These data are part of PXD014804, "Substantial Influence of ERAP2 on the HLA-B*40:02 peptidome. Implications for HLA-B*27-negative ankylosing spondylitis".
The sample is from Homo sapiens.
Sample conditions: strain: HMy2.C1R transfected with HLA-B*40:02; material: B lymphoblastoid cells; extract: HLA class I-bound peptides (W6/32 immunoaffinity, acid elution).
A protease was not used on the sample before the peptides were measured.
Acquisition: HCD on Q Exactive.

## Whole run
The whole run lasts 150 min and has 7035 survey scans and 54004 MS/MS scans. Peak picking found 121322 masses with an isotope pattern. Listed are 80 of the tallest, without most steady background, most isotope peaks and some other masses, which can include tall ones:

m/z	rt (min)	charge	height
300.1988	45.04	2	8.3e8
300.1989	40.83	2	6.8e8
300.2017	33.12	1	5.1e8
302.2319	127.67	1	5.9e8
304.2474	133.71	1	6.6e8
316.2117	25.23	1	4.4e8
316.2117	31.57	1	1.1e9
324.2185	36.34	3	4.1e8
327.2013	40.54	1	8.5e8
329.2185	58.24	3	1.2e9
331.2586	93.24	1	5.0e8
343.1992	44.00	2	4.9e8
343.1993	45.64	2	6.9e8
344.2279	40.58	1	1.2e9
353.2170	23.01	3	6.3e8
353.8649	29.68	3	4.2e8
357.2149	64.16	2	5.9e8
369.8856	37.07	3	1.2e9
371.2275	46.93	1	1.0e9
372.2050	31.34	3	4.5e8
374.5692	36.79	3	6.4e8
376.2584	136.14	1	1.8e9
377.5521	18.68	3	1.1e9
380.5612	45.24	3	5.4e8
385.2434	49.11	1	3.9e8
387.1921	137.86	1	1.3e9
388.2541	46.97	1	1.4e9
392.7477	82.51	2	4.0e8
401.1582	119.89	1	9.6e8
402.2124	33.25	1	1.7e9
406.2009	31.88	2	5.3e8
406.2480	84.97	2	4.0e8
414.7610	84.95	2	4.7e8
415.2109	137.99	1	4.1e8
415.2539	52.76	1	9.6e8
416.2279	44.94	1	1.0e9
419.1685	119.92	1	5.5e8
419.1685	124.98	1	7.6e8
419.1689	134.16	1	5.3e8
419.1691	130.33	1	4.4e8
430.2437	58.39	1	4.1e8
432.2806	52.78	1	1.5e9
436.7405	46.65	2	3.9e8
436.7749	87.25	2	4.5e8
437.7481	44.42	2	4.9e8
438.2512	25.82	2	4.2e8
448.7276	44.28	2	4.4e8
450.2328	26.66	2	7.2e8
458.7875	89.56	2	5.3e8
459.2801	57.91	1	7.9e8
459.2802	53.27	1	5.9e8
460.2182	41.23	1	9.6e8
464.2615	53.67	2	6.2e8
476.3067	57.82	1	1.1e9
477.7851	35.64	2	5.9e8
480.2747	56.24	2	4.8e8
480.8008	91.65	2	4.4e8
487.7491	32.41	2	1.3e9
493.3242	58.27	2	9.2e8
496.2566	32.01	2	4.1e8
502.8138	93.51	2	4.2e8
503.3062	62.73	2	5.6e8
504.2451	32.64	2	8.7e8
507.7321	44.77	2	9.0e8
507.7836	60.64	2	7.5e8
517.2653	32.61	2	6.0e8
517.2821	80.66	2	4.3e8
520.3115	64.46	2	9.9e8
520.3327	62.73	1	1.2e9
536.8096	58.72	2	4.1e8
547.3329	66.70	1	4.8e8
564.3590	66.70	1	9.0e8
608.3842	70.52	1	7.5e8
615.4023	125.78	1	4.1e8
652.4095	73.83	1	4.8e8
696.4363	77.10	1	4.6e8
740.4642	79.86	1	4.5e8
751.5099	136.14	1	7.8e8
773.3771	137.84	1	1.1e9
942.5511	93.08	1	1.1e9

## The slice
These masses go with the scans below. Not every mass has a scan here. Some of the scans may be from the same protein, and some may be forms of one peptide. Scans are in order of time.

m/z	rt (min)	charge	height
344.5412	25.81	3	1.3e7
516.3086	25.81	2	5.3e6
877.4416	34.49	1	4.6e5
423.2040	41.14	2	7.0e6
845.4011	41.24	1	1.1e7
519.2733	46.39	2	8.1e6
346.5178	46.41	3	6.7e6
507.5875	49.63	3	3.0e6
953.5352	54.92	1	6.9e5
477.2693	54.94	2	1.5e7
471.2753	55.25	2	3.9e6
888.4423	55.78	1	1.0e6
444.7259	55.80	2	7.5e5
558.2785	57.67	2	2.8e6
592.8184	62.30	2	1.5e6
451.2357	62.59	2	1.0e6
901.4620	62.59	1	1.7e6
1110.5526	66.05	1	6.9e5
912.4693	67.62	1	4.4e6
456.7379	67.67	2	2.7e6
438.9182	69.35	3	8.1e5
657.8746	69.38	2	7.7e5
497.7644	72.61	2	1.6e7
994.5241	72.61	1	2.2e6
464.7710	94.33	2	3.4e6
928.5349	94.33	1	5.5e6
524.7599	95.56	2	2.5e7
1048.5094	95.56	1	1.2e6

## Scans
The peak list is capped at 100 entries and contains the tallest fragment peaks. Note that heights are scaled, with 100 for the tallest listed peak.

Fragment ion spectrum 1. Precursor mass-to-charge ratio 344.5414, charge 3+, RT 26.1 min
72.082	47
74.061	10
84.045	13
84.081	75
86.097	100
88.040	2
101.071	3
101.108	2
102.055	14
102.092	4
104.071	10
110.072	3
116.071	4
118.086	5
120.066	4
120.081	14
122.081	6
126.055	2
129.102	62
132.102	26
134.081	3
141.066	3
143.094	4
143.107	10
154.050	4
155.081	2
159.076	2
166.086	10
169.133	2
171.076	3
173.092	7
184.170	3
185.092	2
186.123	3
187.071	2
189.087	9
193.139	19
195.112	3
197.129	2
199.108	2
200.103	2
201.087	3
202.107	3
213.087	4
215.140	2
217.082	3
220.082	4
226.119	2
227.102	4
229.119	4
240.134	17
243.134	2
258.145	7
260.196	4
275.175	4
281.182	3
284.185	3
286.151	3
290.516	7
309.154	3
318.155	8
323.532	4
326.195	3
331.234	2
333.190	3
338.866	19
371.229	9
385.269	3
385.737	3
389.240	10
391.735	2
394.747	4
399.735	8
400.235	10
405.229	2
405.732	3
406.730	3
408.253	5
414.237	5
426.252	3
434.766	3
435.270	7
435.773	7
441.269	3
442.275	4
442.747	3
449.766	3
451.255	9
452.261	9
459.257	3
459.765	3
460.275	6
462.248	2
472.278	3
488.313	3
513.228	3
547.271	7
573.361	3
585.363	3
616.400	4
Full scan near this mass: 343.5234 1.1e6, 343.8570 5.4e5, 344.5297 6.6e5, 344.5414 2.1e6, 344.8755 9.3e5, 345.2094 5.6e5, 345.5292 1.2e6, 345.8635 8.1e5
Match: KDSKLEKAL
P(correct): 0.99
Source protein: Poly [ADP-ribose] polymerase 1 (PARP1, P09874)
Peak labels:
84.045  imm(E-H2O)
84.081  imm(K-NH3)
86.097  imm(L/I)
88.040  imm(D)
101.108  a1
102.055  imm(E)
132.102  y1
166.086  b3²⁺
226.119  b2-H2O
227.102  b2-NH3
331.234  y3
338.866  prec-NH3³⁺
371.229  internal KLE
394.747  y7²⁺
406.730  b7-NH3²⁺
452.261  y8²⁺
459.257  b4
460.275  y4
573.361  y5

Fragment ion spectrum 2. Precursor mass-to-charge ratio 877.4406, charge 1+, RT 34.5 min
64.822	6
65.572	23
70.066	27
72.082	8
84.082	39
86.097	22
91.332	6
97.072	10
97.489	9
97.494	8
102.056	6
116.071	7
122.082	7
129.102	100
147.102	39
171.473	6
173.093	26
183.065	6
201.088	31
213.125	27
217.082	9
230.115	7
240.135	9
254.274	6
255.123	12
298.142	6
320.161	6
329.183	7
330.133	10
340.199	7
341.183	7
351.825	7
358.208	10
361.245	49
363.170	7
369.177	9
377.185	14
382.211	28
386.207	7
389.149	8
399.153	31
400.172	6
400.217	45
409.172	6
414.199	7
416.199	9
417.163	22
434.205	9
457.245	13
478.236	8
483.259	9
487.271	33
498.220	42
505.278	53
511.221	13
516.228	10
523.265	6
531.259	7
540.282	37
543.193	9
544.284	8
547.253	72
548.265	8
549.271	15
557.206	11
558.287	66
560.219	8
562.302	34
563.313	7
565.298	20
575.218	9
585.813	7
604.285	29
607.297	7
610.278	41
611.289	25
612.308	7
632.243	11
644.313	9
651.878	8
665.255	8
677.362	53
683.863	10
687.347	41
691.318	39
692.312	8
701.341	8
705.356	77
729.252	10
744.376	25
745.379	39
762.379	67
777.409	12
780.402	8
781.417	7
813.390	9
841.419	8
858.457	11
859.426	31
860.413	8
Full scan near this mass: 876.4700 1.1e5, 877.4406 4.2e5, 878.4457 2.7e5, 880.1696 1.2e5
Match: AEKAGTFGP
P(correct): 0.99
Source protein: Trafficking protein particle complex subunit 4 (TRAPPC4, Q9Y296)
Peak labels:
70.066  imm(P)
84.082  imm(K-NH3)
102.056  imm(E)
116.071  y1
173.093  y2
201.088  b2
230.115  internal AGT
320.161  y3
329.183  b3
358.208  internal KAGT
363.170  internal GTFG
377.185  internal AGTF
382.211  b4-H2O
386.207  internal EKAG
400.217  b4
457.245  b5
478.236  y5
531.259  y6-H2O
540.282  b6-H2O
549.271  y6
558.287  b6
677.362  y7
687.347  b7-H2O
705.356  b7
744.376  b8-H2O
762.379  b8
859.426  prec-H2O
860.413  prec-NH3

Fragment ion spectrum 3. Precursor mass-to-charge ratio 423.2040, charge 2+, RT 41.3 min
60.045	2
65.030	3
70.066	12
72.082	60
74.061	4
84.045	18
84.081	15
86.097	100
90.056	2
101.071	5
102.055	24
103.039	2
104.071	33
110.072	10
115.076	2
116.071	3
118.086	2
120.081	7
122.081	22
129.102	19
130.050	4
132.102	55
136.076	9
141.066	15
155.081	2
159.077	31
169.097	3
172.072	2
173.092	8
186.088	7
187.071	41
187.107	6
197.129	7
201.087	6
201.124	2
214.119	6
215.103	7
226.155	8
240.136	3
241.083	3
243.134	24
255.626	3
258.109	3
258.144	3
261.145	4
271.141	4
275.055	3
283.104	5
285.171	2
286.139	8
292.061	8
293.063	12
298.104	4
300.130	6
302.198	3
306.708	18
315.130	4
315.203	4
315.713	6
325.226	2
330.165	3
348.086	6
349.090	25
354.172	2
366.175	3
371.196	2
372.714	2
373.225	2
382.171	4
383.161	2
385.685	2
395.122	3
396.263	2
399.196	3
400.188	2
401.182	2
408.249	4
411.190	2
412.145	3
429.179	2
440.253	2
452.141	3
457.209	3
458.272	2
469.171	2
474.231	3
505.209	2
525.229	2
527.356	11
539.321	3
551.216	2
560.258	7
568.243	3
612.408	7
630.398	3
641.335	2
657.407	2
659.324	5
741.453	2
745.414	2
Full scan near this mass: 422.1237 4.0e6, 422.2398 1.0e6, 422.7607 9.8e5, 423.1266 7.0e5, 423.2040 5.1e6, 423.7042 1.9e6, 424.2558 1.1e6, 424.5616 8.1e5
Match: GEVNGQEL
P(correct): 0.95
Source protein: Peroxynitrite isomerase THAP4 (THAP4, Q8WY91)
Peak labels:
72.082  imm(V)
84.045  imm(E-H2O)
86.097  imm(L/I)
101.071  imm(Q)
102.055  imm(E)
132.102  y1
159.077  a2
172.072  internal NG
186.088  internal GQ
187.071  b2
214.119  internal VN
243.134  y2-H2O
258.109  internal QE
258.144  a3
261.145  y2
271.141  internal VNG
286.139  b3
300.130  internal NGQ
315.130  internal GQE
371.196  y3-H2O
382.171  b4-H2O
383.161  b4-NH3
399.196  internal VNGQ
400.188  b4
457.209  b5
560.258  y5
568.243  b6-NH3
641.335  y6-H2O
659.324  y6

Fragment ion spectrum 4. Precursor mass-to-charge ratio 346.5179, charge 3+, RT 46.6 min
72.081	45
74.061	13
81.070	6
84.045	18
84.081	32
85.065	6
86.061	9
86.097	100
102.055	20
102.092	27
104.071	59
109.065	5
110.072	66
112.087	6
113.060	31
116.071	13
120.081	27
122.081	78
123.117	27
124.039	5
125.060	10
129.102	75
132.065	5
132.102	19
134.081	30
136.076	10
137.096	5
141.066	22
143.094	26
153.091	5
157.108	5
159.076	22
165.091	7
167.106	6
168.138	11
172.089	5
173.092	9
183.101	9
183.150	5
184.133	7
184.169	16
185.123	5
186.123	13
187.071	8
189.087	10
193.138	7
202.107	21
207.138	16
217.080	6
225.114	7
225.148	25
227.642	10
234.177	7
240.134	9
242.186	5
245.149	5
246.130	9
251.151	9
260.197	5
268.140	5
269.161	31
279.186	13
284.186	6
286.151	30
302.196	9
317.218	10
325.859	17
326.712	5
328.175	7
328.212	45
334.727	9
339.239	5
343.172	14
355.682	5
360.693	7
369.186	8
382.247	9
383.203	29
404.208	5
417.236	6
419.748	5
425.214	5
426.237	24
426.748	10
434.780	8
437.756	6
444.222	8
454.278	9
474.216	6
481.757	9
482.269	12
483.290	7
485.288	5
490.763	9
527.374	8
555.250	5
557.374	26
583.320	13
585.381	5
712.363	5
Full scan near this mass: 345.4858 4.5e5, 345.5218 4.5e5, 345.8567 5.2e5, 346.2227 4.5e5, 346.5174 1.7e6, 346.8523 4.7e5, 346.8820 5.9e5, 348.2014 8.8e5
Match: GERPDTIHL
P(correct): 0.99
Source protein: A-kinase anchor protein 17A (AKAP17A, Q02040)
Peak labels:
74.061  imm(T)
84.045  imm(E-H2O)
86.097  imm(L/I)
102.055  imm(E)
110.072  imm(H)
112.087  imm(R-NH3)
132.102  y1
159.076  a2
172.089  b3²⁺
187.071  b2
251.151  y2-H2O
269.161  y2
343.172  b3
369.186  internal RPD
382.247  y3
383.203  internal ERP
417.236  y7-H2O²⁺
426.237  y7²⁺
481.757  y8-H2O²⁺
483.290  y4
490.763  y8²⁺
555.250  b5

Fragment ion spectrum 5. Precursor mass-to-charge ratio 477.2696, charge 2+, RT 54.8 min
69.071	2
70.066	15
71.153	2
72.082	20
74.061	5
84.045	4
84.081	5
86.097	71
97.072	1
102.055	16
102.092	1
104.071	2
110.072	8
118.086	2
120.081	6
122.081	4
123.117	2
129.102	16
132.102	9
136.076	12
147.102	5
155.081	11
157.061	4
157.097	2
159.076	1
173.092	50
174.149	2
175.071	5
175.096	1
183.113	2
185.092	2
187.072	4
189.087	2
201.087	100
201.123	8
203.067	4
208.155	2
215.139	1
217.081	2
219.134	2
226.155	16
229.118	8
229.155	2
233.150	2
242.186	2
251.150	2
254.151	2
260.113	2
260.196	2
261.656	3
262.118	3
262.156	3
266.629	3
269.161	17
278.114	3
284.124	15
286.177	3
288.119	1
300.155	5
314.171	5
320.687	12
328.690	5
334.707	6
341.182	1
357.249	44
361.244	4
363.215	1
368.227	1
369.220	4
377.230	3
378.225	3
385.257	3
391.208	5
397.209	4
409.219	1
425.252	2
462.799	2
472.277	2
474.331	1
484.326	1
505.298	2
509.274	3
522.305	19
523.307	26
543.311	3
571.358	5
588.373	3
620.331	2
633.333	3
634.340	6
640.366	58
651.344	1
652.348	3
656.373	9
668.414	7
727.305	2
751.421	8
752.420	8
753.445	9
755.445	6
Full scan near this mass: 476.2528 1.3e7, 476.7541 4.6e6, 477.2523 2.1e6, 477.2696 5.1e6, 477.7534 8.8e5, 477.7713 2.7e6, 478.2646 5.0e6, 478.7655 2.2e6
Match: AEIPADPKL
P(correct): 0.99
Source protein: Dedicator of cytokinesis protein 8 (DOCK8, Q8NF50)
Peak labels:
70.066  imm(P)
84.045  imm(E-H2O)
84.081  imm(K-NH3)
86.097  imm(L/I)
102.055  imm(E)
132.102  y1
159.076  internal AD-CO
173.092  a2
187.072  internal AD
201.087  b2
226.155  internal PK
242.186  y2-H2O
260.196  y2
284.124  internal PAD
286.177  a3
314.171  b3
320.687  y6²⁺
341.182  internal DPK
357.249  y3
368.227  y7-H2O²⁺
377.230  y7²⁺
397.209  internal IPAD
472.277  y4
509.274  internal PADPK
543.311  y5
640.366  y6
753.445  y7
Another precursor seems to contribute: AEVEPGVHL, 2+, precursor 475.75. Ions: y2 269.161, b3 300.155, y4 425.252, y5 522.305, y6 651.344

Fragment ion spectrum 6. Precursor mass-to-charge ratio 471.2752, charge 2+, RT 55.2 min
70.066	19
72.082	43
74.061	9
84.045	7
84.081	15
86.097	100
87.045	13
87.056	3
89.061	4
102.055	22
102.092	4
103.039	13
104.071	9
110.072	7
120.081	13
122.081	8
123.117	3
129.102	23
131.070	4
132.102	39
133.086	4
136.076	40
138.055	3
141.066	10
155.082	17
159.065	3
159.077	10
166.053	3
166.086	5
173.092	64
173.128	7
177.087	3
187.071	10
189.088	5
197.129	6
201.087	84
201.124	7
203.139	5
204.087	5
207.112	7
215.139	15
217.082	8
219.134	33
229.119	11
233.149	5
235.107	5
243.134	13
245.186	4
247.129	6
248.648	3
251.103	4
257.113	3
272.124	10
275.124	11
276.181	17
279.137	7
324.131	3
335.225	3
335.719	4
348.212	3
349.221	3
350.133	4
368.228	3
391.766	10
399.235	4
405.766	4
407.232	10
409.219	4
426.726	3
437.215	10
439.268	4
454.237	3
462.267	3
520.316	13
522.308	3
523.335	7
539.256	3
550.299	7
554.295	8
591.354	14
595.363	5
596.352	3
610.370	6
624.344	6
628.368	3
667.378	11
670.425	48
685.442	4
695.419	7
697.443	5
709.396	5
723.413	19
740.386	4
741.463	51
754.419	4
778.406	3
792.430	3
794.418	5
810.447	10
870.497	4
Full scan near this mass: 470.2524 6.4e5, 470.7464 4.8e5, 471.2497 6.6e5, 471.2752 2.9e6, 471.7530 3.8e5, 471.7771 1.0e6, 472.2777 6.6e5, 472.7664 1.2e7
Match: no reliable match
Several fragments fit a peptide of similar m/z: ADYAIKIM[Oxidation], 2+, precursor 470.74. Ions: y1 166.053, b2 187.071, y2 279.137, b3 350.133, y3 407.232, y4 520.316, y5 591.354, y6 754.419

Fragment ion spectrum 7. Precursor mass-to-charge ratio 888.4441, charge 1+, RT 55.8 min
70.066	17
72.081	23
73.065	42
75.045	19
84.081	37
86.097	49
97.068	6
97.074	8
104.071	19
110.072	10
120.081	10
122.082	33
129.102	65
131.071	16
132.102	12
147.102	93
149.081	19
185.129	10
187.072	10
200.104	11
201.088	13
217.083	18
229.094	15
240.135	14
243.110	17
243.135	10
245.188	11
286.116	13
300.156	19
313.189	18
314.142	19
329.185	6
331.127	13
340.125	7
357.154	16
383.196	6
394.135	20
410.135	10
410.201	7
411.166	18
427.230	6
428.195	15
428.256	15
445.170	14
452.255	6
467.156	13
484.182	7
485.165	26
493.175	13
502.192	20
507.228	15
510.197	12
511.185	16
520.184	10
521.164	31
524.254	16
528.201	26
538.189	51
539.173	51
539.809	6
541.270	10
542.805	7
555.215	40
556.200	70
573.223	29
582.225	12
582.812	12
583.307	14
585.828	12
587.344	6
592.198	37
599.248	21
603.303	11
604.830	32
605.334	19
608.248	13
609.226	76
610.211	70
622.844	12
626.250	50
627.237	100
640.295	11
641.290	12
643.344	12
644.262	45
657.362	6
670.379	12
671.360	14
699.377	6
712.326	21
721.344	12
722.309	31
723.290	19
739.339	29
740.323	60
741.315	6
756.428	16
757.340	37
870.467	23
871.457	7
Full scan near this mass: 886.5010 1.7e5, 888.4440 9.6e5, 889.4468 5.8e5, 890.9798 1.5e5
Match: SENNGAALL
P(correct): 0.99
Source protein: Rab3 GTPase-activating protein non-catalytic subunit (RAB3GAP2, Q9H2M9)
Peak labels:
86.097  imm(L/I)
132.102  y1
200.104  internal GAA
217.083  b2
243.110  internal NGA
245.188  y2
286.116  internal NNG
313.189  internal GAAL
331.127  b3
357.154  internal NNGA
445.170  b4
484.182  b5-H2O
485.165  b5-NH3
502.192  b5
555.215  b6-H2O
556.200  b6-NH3
573.223  b6
626.250  b7-H2O
627.237  b7-NH3
644.262  b7
739.339  b8-H2O
740.323  b8-NH3
757.340  b8

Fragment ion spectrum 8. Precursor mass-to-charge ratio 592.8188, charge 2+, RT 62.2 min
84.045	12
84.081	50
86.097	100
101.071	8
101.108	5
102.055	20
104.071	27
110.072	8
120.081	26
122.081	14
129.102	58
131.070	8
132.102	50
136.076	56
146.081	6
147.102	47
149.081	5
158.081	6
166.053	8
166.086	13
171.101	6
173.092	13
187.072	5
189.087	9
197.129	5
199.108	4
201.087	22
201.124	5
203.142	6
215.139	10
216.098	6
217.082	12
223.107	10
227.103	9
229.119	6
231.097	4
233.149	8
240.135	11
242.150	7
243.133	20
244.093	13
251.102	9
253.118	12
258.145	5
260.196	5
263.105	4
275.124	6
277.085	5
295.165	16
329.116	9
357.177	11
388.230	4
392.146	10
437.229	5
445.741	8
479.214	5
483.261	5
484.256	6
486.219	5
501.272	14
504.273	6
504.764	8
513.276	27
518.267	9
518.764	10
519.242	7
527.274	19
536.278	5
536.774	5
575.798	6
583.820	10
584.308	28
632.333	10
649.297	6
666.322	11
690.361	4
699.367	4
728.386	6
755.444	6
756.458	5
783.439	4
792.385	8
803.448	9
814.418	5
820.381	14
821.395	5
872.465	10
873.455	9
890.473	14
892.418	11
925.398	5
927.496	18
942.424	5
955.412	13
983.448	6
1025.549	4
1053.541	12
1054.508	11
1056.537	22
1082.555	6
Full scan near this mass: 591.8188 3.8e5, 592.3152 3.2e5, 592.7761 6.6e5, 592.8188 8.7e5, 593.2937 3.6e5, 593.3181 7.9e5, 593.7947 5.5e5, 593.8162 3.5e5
Match: KEFREISYL
P(correct): 0.99
Source protein: Poly [ADP-ribose] polymerase 1 (PARP1, P09874)
Peak labels:
84.045  imm(E-H2O)
84.081  imm(K-NH3)
86.097  imm(L/I)
101.108  a1
102.055  imm(E)
120.081  imm(F)
132.102  y1
136.076  imm(Y)
240.135  b2-H2O
258.145  b2
295.165  y2
437.229  b7-NH3²⁺
445.741  b7²⁺
518.267  b8-H2O²⁺
518.764  b8-NH3²⁺
527.274  b8²⁺
583.820  prec-H2O²⁺
584.308  prec-NH3²⁺
690.361  b5
803.448  b6
872.465  b7-H2O
873.455  b7-NH3
890.473  b7
927.496  y7
1025.549  a8
1053.541  b8
1056.537  y8

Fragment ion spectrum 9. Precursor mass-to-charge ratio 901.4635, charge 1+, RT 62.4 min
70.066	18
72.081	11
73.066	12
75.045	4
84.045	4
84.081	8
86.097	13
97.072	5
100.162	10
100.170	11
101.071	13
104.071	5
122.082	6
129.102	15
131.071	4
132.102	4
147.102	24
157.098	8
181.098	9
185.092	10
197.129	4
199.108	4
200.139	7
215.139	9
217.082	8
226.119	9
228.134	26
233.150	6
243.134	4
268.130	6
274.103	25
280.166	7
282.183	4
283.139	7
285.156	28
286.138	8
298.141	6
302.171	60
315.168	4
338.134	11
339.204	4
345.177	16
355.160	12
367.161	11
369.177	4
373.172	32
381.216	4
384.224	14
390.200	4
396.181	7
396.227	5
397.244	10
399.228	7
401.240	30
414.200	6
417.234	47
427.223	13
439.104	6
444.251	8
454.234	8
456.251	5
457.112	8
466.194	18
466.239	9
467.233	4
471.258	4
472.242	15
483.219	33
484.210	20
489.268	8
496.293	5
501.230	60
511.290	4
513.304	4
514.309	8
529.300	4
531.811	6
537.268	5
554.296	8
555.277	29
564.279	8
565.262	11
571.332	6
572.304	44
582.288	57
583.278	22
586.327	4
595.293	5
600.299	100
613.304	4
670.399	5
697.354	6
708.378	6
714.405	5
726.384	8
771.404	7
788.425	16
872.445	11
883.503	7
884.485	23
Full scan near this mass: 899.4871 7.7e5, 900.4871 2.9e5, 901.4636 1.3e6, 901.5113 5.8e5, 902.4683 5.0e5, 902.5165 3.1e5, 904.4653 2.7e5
Match: SEGVQVPSV
P(correct): 0.95
Source protein: Small ribosomal subunit protein uS2B (RPSA2, A0A8I5KQE6) (or a close relative)
Peak labels:
70.066  imm(P)
72.081  imm(V)
84.045  imm(E-H2O)
101.071  imm(Q)
217.082  b2
268.130  internal EGV-H2O
274.103  b3
285.156  internal GVQ
286.138  internal EGV
302.171  y3
345.177  a4
355.160  b4-H2O
373.172  b4
384.224  internal GVQV
401.240  y4
414.200  internal EGVQ
483.219  b5-H2O
501.230  b5
511.290  y5-H2O
529.300  y5
572.304  a6
582.288  b6-H2O
583.278  b6-NH3
600.299  b6
697.354  b7

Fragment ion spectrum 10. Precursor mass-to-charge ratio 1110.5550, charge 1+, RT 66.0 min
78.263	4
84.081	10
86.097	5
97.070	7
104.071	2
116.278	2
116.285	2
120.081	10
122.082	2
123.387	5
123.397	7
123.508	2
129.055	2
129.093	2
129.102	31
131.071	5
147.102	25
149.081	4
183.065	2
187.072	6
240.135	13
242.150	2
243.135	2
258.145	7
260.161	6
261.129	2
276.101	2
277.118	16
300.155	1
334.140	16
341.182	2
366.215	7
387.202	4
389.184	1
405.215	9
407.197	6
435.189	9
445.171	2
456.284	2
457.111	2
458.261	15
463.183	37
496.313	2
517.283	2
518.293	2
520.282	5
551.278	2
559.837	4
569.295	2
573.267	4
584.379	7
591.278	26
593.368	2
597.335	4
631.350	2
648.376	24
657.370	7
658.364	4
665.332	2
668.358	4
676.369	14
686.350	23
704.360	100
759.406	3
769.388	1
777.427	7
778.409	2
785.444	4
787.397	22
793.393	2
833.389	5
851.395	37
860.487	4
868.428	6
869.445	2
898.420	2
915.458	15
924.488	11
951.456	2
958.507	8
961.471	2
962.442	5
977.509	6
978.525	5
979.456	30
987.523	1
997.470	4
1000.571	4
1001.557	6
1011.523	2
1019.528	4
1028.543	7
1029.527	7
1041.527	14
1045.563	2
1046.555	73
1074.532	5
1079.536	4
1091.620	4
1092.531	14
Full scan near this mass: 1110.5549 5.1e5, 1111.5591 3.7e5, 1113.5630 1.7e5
Match: GEFEKIM[Oxidation]QL
P(correct): 0.99
Source protein: Deoxyribonuclease TATDN3 (TATDN3, Q17R31)
Peak labels:
84.081  imm(K-NH3)
86.097  imm(L/I)
120.081  imm(F)
187.072  b2
240.135  internal EK-H2O
242.150  y2-H2O
258.145  internal EK
260.161  y2
261.129  internal IM[Oxidation]
276.101  internal M[Oxidation]Q
277.118  internal EF
334.140  b3
387.202  internal FEK-H2O
389.184  y3-H2O
405.215  internal FEK
407.197  y3
435.189  a4
445.171  b4-H2O
456.284  y4-CH4SO
463.183  b4
517.283  internal KIM[Oxidation]Q
520.282  y4
573.267  b5-H2O
584.379  y5-CH4SO
591.278  b5
631.350  y5-NH3
648.376  y5
676.369  a6
686.350  b6-H2O
704.360  b6
759.406  y6-H2O
787.397  b7-CH4SO
833.389  b7-H2O
851.395  b7
860.487  y7-CH4SO
915.458  b8-CH4SO
924.488  y7
951.456  a8
979.456  b8
1046.555  prec-CH4SO
1092.531  prec-H2O

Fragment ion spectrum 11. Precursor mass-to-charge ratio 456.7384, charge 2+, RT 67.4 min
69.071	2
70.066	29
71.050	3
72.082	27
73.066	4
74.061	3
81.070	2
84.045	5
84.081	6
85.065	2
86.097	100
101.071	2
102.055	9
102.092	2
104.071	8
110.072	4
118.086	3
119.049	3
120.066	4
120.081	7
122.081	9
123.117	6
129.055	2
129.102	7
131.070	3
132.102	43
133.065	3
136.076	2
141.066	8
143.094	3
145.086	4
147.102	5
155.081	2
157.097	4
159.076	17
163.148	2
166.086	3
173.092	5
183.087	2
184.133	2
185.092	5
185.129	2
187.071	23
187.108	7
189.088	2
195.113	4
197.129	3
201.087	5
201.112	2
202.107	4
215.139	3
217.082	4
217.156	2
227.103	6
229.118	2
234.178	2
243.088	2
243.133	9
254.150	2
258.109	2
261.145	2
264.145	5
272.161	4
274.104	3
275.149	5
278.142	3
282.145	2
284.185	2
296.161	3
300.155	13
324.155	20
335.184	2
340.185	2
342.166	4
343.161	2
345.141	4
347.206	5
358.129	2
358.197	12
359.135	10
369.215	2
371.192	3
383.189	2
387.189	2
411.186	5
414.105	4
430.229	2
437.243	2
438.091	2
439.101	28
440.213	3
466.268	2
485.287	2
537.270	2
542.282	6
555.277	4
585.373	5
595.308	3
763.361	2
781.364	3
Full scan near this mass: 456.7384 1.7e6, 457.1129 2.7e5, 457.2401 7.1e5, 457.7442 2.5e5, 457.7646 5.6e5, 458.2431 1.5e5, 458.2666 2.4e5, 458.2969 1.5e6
Match: GEIASPPEL
P(correct): 0.99
Source protein: TIR domain-containing adapter molecule 1 (TICAM1, Q8IUC6)
Peak labels:
70.066  imm(P)
84.045  imm(E-H2O)
86.097  imm(L/I)
102.055  imm(E)
132.102  y1
157.097  internal SP-CO
159.076  a2
185.092  internal SP
185.129  internal IA
187.071  b2
195.113  internal PP
227.103  internal PE
243.133  y2-H2O
261.145  y2
272.161  a3
282.145  b3-H2O
300.155  b3
324.155  internal PPE
340.185  y3-H2O
358.197  y3
369.215  internal IASP
371.192  b4
411.186  internal SPPE
437.243  y4-H2O
440.213  b5-H2O
537.270  b6-H2O
542.282  y5
555.277  b6
595.308  y6-H2O
763.361  b8-H2O

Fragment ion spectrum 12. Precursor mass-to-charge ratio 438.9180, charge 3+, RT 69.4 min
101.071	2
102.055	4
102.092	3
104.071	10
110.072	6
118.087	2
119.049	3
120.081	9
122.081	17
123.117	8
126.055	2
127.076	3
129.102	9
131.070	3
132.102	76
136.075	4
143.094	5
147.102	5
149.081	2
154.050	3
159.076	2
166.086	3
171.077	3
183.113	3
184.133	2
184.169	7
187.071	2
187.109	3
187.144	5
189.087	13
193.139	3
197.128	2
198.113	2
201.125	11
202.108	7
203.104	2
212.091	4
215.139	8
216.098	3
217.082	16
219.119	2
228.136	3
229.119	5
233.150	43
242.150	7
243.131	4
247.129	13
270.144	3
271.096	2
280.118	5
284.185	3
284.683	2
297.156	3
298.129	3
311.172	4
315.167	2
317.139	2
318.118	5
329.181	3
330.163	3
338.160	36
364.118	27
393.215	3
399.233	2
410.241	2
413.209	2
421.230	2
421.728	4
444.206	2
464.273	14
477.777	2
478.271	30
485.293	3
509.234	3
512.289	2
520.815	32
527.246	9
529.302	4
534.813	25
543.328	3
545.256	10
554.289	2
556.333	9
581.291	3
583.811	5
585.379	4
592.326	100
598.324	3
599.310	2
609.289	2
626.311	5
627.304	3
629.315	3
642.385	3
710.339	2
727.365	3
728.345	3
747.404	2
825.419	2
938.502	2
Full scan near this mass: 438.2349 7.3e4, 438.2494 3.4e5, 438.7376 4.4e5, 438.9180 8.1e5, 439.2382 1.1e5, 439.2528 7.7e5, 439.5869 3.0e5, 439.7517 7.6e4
Match: REITERGLIDL
P(correct): 0.99
Source protein: Protein ELYS (AHCTF1, Q8WYP5)
Peak labels:
102.055  imm(E)
132.102  y1
229.119  y2-H2O
247.129  y2
315.167  b5²⁺
393.215  b6²⁺
399.233  b3
421.728  b7²⁺
478.271  b8²⁺
534.813  b9²⁺
583.811  b10-NH3²⁺
592.326  b10²⁺
825.419  b7-NH3
938.502  b8-NH3

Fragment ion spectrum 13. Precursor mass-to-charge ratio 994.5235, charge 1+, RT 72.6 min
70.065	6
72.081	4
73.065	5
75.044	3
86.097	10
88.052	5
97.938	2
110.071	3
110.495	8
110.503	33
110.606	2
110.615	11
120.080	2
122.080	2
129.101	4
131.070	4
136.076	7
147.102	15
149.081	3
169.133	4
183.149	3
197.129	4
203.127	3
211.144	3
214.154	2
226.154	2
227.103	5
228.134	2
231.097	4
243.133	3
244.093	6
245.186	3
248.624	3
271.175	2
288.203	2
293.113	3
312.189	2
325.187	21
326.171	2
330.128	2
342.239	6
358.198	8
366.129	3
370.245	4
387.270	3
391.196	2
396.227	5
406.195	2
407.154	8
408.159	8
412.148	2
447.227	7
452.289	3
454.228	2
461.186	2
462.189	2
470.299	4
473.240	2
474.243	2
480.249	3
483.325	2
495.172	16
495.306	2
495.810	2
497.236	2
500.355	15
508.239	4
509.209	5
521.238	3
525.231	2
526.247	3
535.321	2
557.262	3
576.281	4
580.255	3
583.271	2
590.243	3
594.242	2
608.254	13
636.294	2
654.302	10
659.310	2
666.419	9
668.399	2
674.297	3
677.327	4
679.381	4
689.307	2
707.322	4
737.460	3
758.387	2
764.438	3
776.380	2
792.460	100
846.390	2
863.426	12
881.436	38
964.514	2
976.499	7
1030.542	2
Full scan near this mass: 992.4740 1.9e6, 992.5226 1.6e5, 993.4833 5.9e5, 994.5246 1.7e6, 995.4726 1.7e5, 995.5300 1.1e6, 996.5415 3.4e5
Match: SDYEIVRL
P(correct): 0.99
Source protein: Ras-related protein Rab-7L1 (RAB29, O14966)
Peak labels:
72.081  imm(V)
86.097  imm(L/I)
136.076  imm(Y)
288.203  y2
366.129  b3
387.270  y3
406.195  internal YEI
483.325  y4-NH3
495.172  b4
500.355  y4
590.243  b5-H2O
608.254  b5
689.307  b6-H2O
707.322  b6
792.460  y6
846.390  b7-NH3
863.426  b7
976.499  prec-H2O

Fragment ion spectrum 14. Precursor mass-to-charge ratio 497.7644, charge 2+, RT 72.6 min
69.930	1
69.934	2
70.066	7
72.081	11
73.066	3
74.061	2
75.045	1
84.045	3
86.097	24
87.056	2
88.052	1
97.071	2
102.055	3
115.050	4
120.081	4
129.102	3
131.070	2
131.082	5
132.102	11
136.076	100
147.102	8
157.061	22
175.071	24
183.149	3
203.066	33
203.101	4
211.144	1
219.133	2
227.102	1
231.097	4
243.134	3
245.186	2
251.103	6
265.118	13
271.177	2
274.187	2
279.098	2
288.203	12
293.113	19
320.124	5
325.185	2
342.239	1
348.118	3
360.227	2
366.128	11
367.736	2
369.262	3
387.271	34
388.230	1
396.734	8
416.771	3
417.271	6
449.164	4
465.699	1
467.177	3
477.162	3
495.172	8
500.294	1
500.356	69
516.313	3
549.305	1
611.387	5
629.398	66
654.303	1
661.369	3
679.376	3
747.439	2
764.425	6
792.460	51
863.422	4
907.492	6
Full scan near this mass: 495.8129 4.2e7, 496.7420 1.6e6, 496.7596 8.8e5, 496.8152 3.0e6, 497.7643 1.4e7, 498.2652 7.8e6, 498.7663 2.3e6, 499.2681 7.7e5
Same neutral mass as scan 13, in a different charge state and at about the same time. The peaks in common include scan 13's b3, b4, b7, y2, y3, y4 and y6.
Match: SDYEIVRL
P(correct): 0.99
Source protein: Ras-related protein Rab-7L1 (RAB29, O14966)
Peak labels:
72.081  imm(V)
84.045  imm(E-H2O)
86.097  imm(L/I)
102.055  imm(E)
132.102  y1
136.076  imm(Y)
175.071  a2
203.066  b2
243.134  internal EI
251.103  internal DY-CO
265.118  internal YE-CO
271.177  y2-NH3
279.098  internal DY
288.203  y2
293.113  internal YE
348.118  b3-H2O
366.128  b3
369.262  y3-H2O
387.271  y3
396.734  y6²⁺
467.177  a4
477.162  b4-H2O
495.172  b4
500.356  y4
611.387  y5-H2O
629.398  y5
792.460  y6
863.422  b7
907.492  y7

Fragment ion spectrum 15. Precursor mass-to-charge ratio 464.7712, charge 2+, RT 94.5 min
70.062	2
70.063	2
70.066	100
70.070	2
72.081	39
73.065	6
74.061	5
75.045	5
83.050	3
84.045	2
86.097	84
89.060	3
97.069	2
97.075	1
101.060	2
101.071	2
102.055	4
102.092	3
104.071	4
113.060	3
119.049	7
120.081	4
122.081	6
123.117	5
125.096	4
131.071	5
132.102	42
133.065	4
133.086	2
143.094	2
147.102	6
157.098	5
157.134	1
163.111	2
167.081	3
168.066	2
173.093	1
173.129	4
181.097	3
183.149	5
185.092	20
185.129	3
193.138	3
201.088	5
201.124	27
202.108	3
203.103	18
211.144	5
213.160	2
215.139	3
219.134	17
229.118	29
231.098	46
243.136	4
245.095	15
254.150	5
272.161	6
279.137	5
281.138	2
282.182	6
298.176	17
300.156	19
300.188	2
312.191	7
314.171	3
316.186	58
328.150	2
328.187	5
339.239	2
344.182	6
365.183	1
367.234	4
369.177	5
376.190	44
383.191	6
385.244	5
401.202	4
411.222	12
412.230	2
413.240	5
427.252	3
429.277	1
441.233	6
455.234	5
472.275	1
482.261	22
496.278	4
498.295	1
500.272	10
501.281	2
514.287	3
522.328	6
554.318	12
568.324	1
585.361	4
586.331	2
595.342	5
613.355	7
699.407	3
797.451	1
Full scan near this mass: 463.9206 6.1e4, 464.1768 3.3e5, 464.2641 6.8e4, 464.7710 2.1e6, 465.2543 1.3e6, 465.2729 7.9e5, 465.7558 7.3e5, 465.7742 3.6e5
Match: VEAISLPSL
P(correct): 0.99
Source protein: Rab3 GTPase-activating protein non-catalytic subunit (RAB3GAP2, Q9H2M9)
Peak labels:
70.066  imm(P)
72.081  imm(V)
84.045  imm(E-H2O)
86.097  imm(L/I)
102.055  imm(E)
132.102  y1
157.098  internal PS-CO
157.134  internal AI-CO
167.081  internal PS-H2O
173.093  internal EA-CO
183.149  internal LP-CO
185.092  internal PS
185.129  internal AI
201.088  internal EA
201.124  a2
211.144  internal LP
219.134  y2
229.118  b2
272.161  a3
298.176  y3-H2O
300.156  b3
314.171  internal EAI
316.186  y3
385.244  a4
401.202  internal EAIS
413.240  b4
472.275  a5
482.261  b5-H2O
498.295  y5-H2O
500.272  b5
585.361  a6
595.342  b6-H2O
613.355  b6
Another precursor seems to contribute: TEIPLPM[Oxidation]L, 2+, precursor 465.25. Ions: b2 231.098, y2 279.137, b3 344.182, y3 376.190, b4 441.233, b5 554.318, y5 586.331, y6 699.407

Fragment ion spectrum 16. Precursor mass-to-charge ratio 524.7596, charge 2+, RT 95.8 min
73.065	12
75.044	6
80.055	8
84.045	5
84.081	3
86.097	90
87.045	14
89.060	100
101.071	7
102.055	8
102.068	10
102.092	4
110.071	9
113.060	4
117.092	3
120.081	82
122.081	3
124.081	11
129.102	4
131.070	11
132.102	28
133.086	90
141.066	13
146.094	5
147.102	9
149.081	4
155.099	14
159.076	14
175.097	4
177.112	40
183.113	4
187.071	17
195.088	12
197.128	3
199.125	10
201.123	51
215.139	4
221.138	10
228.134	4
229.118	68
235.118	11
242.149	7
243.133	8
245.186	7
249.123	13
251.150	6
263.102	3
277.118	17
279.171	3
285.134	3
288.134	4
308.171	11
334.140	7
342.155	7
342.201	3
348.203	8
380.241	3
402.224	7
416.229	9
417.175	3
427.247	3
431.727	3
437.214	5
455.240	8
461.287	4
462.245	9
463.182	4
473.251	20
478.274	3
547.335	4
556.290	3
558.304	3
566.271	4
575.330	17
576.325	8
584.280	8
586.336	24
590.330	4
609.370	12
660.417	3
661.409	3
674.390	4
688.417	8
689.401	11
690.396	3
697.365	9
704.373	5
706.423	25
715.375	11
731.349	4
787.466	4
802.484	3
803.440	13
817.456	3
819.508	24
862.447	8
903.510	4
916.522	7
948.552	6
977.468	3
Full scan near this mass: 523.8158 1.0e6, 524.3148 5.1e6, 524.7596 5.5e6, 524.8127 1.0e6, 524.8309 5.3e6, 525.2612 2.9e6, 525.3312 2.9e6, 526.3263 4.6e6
Match: ADFEIGHFL
P(correct): 0.99
Source protein: Nucleosome assembly protein 1-like 1 (NAP1L1, P55209)
Peak labels:
84.045  imm(E-H2O)
86.097  imm(L/I)
102.055  imm(E)
110.071  imm(H)
120.081  imm(F)
132.102  y1
159.076  a2
187.071  b2
279.171  y2
308.171  internal IGH
334.140  b3
342.155  internal GHF
416.229  y3
431.727  y7²⁺
437.214  internal EIGH
455.240  y4-H2O
463.182  b4
473.251  y4
586.336  y5
697.365  y6-H2O
715.375  y6
862.447  y7
977.468  y8

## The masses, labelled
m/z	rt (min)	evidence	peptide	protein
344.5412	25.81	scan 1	KDSKLEKAL	PARP1
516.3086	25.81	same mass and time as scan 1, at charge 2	KDSKLEKAL	PARP1
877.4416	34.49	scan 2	AEKAGTFGP	TRAPPC4
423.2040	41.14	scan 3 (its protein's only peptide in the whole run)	GEVNGQEL	THAP4 (rests on one peptide)
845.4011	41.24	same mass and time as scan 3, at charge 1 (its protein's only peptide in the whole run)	GEVNGQEL	THAP4 (rests on one peptide)
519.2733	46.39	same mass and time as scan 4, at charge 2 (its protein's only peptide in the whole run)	GERPDTIHL	AKAP17A (rests on one peptide)
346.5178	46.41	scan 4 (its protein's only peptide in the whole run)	GERPDTIHL	AKAP17A (rests on one peptide)
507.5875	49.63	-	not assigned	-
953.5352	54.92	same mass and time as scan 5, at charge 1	AEIPADPKL	DOCK8
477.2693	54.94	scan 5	AEIPADPKL	DOCK8
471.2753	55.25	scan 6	not assigned	-
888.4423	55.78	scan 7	SENNGAALL	RAB3GAP2
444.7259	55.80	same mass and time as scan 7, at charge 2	SENNGAALL	RAB3GAP2
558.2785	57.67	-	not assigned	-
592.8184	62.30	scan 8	KEFREISYL	PARP1
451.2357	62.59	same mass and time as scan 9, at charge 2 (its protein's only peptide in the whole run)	SEGVQVPSV	RPSA2 (or a close relative) (rests on one peptide)
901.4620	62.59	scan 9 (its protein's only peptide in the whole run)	SEGVQVPSV	RPSA2 (or a close relative) (rests on one peptide)
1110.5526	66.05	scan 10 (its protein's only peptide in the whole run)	GEFEKIM[Oxidation]QL	TATDN3 (rests on one peptide)
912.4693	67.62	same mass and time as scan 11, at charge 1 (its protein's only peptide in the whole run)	GEIASPPEL	TICAM1 (rests on one peptide)
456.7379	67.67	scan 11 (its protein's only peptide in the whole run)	GEIASPPEL	TICAM1 (rests on one peptide)
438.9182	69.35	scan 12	REITERGLIDL	AHCTF1
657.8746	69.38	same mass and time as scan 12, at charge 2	REITERGLIDL	AHCTF1
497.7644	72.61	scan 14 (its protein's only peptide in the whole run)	SDYEIVRL	RAB29 (rests on one peptide)
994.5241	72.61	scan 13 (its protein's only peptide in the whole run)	SDYEIVRL	RAB29 (rests on one peptide)
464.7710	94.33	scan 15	VEAISLPSL	RAB3GAP2
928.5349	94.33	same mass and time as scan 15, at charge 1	VEAISLPSL	RAB3GAP2
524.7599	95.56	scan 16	ADFEIGHFL	NAP1L1
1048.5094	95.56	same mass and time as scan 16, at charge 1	ADFEIGHFL	NAP1L1

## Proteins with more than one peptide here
- Scans 1 and 8: 2 peptides of Poly [ADP-ribose] polymerase 1 (PARP1, P09874). These scans cover residues 230-238 and 337-345 of its 1014 residues.
- Scans 7 and 15: 2 peptides of Rab3 GTPase-activating protein non-catalytic subunit (RAB3GAP2, Q9H2M9). These scans cover residues 831-839 and 1385-1393 of its 1393 residues.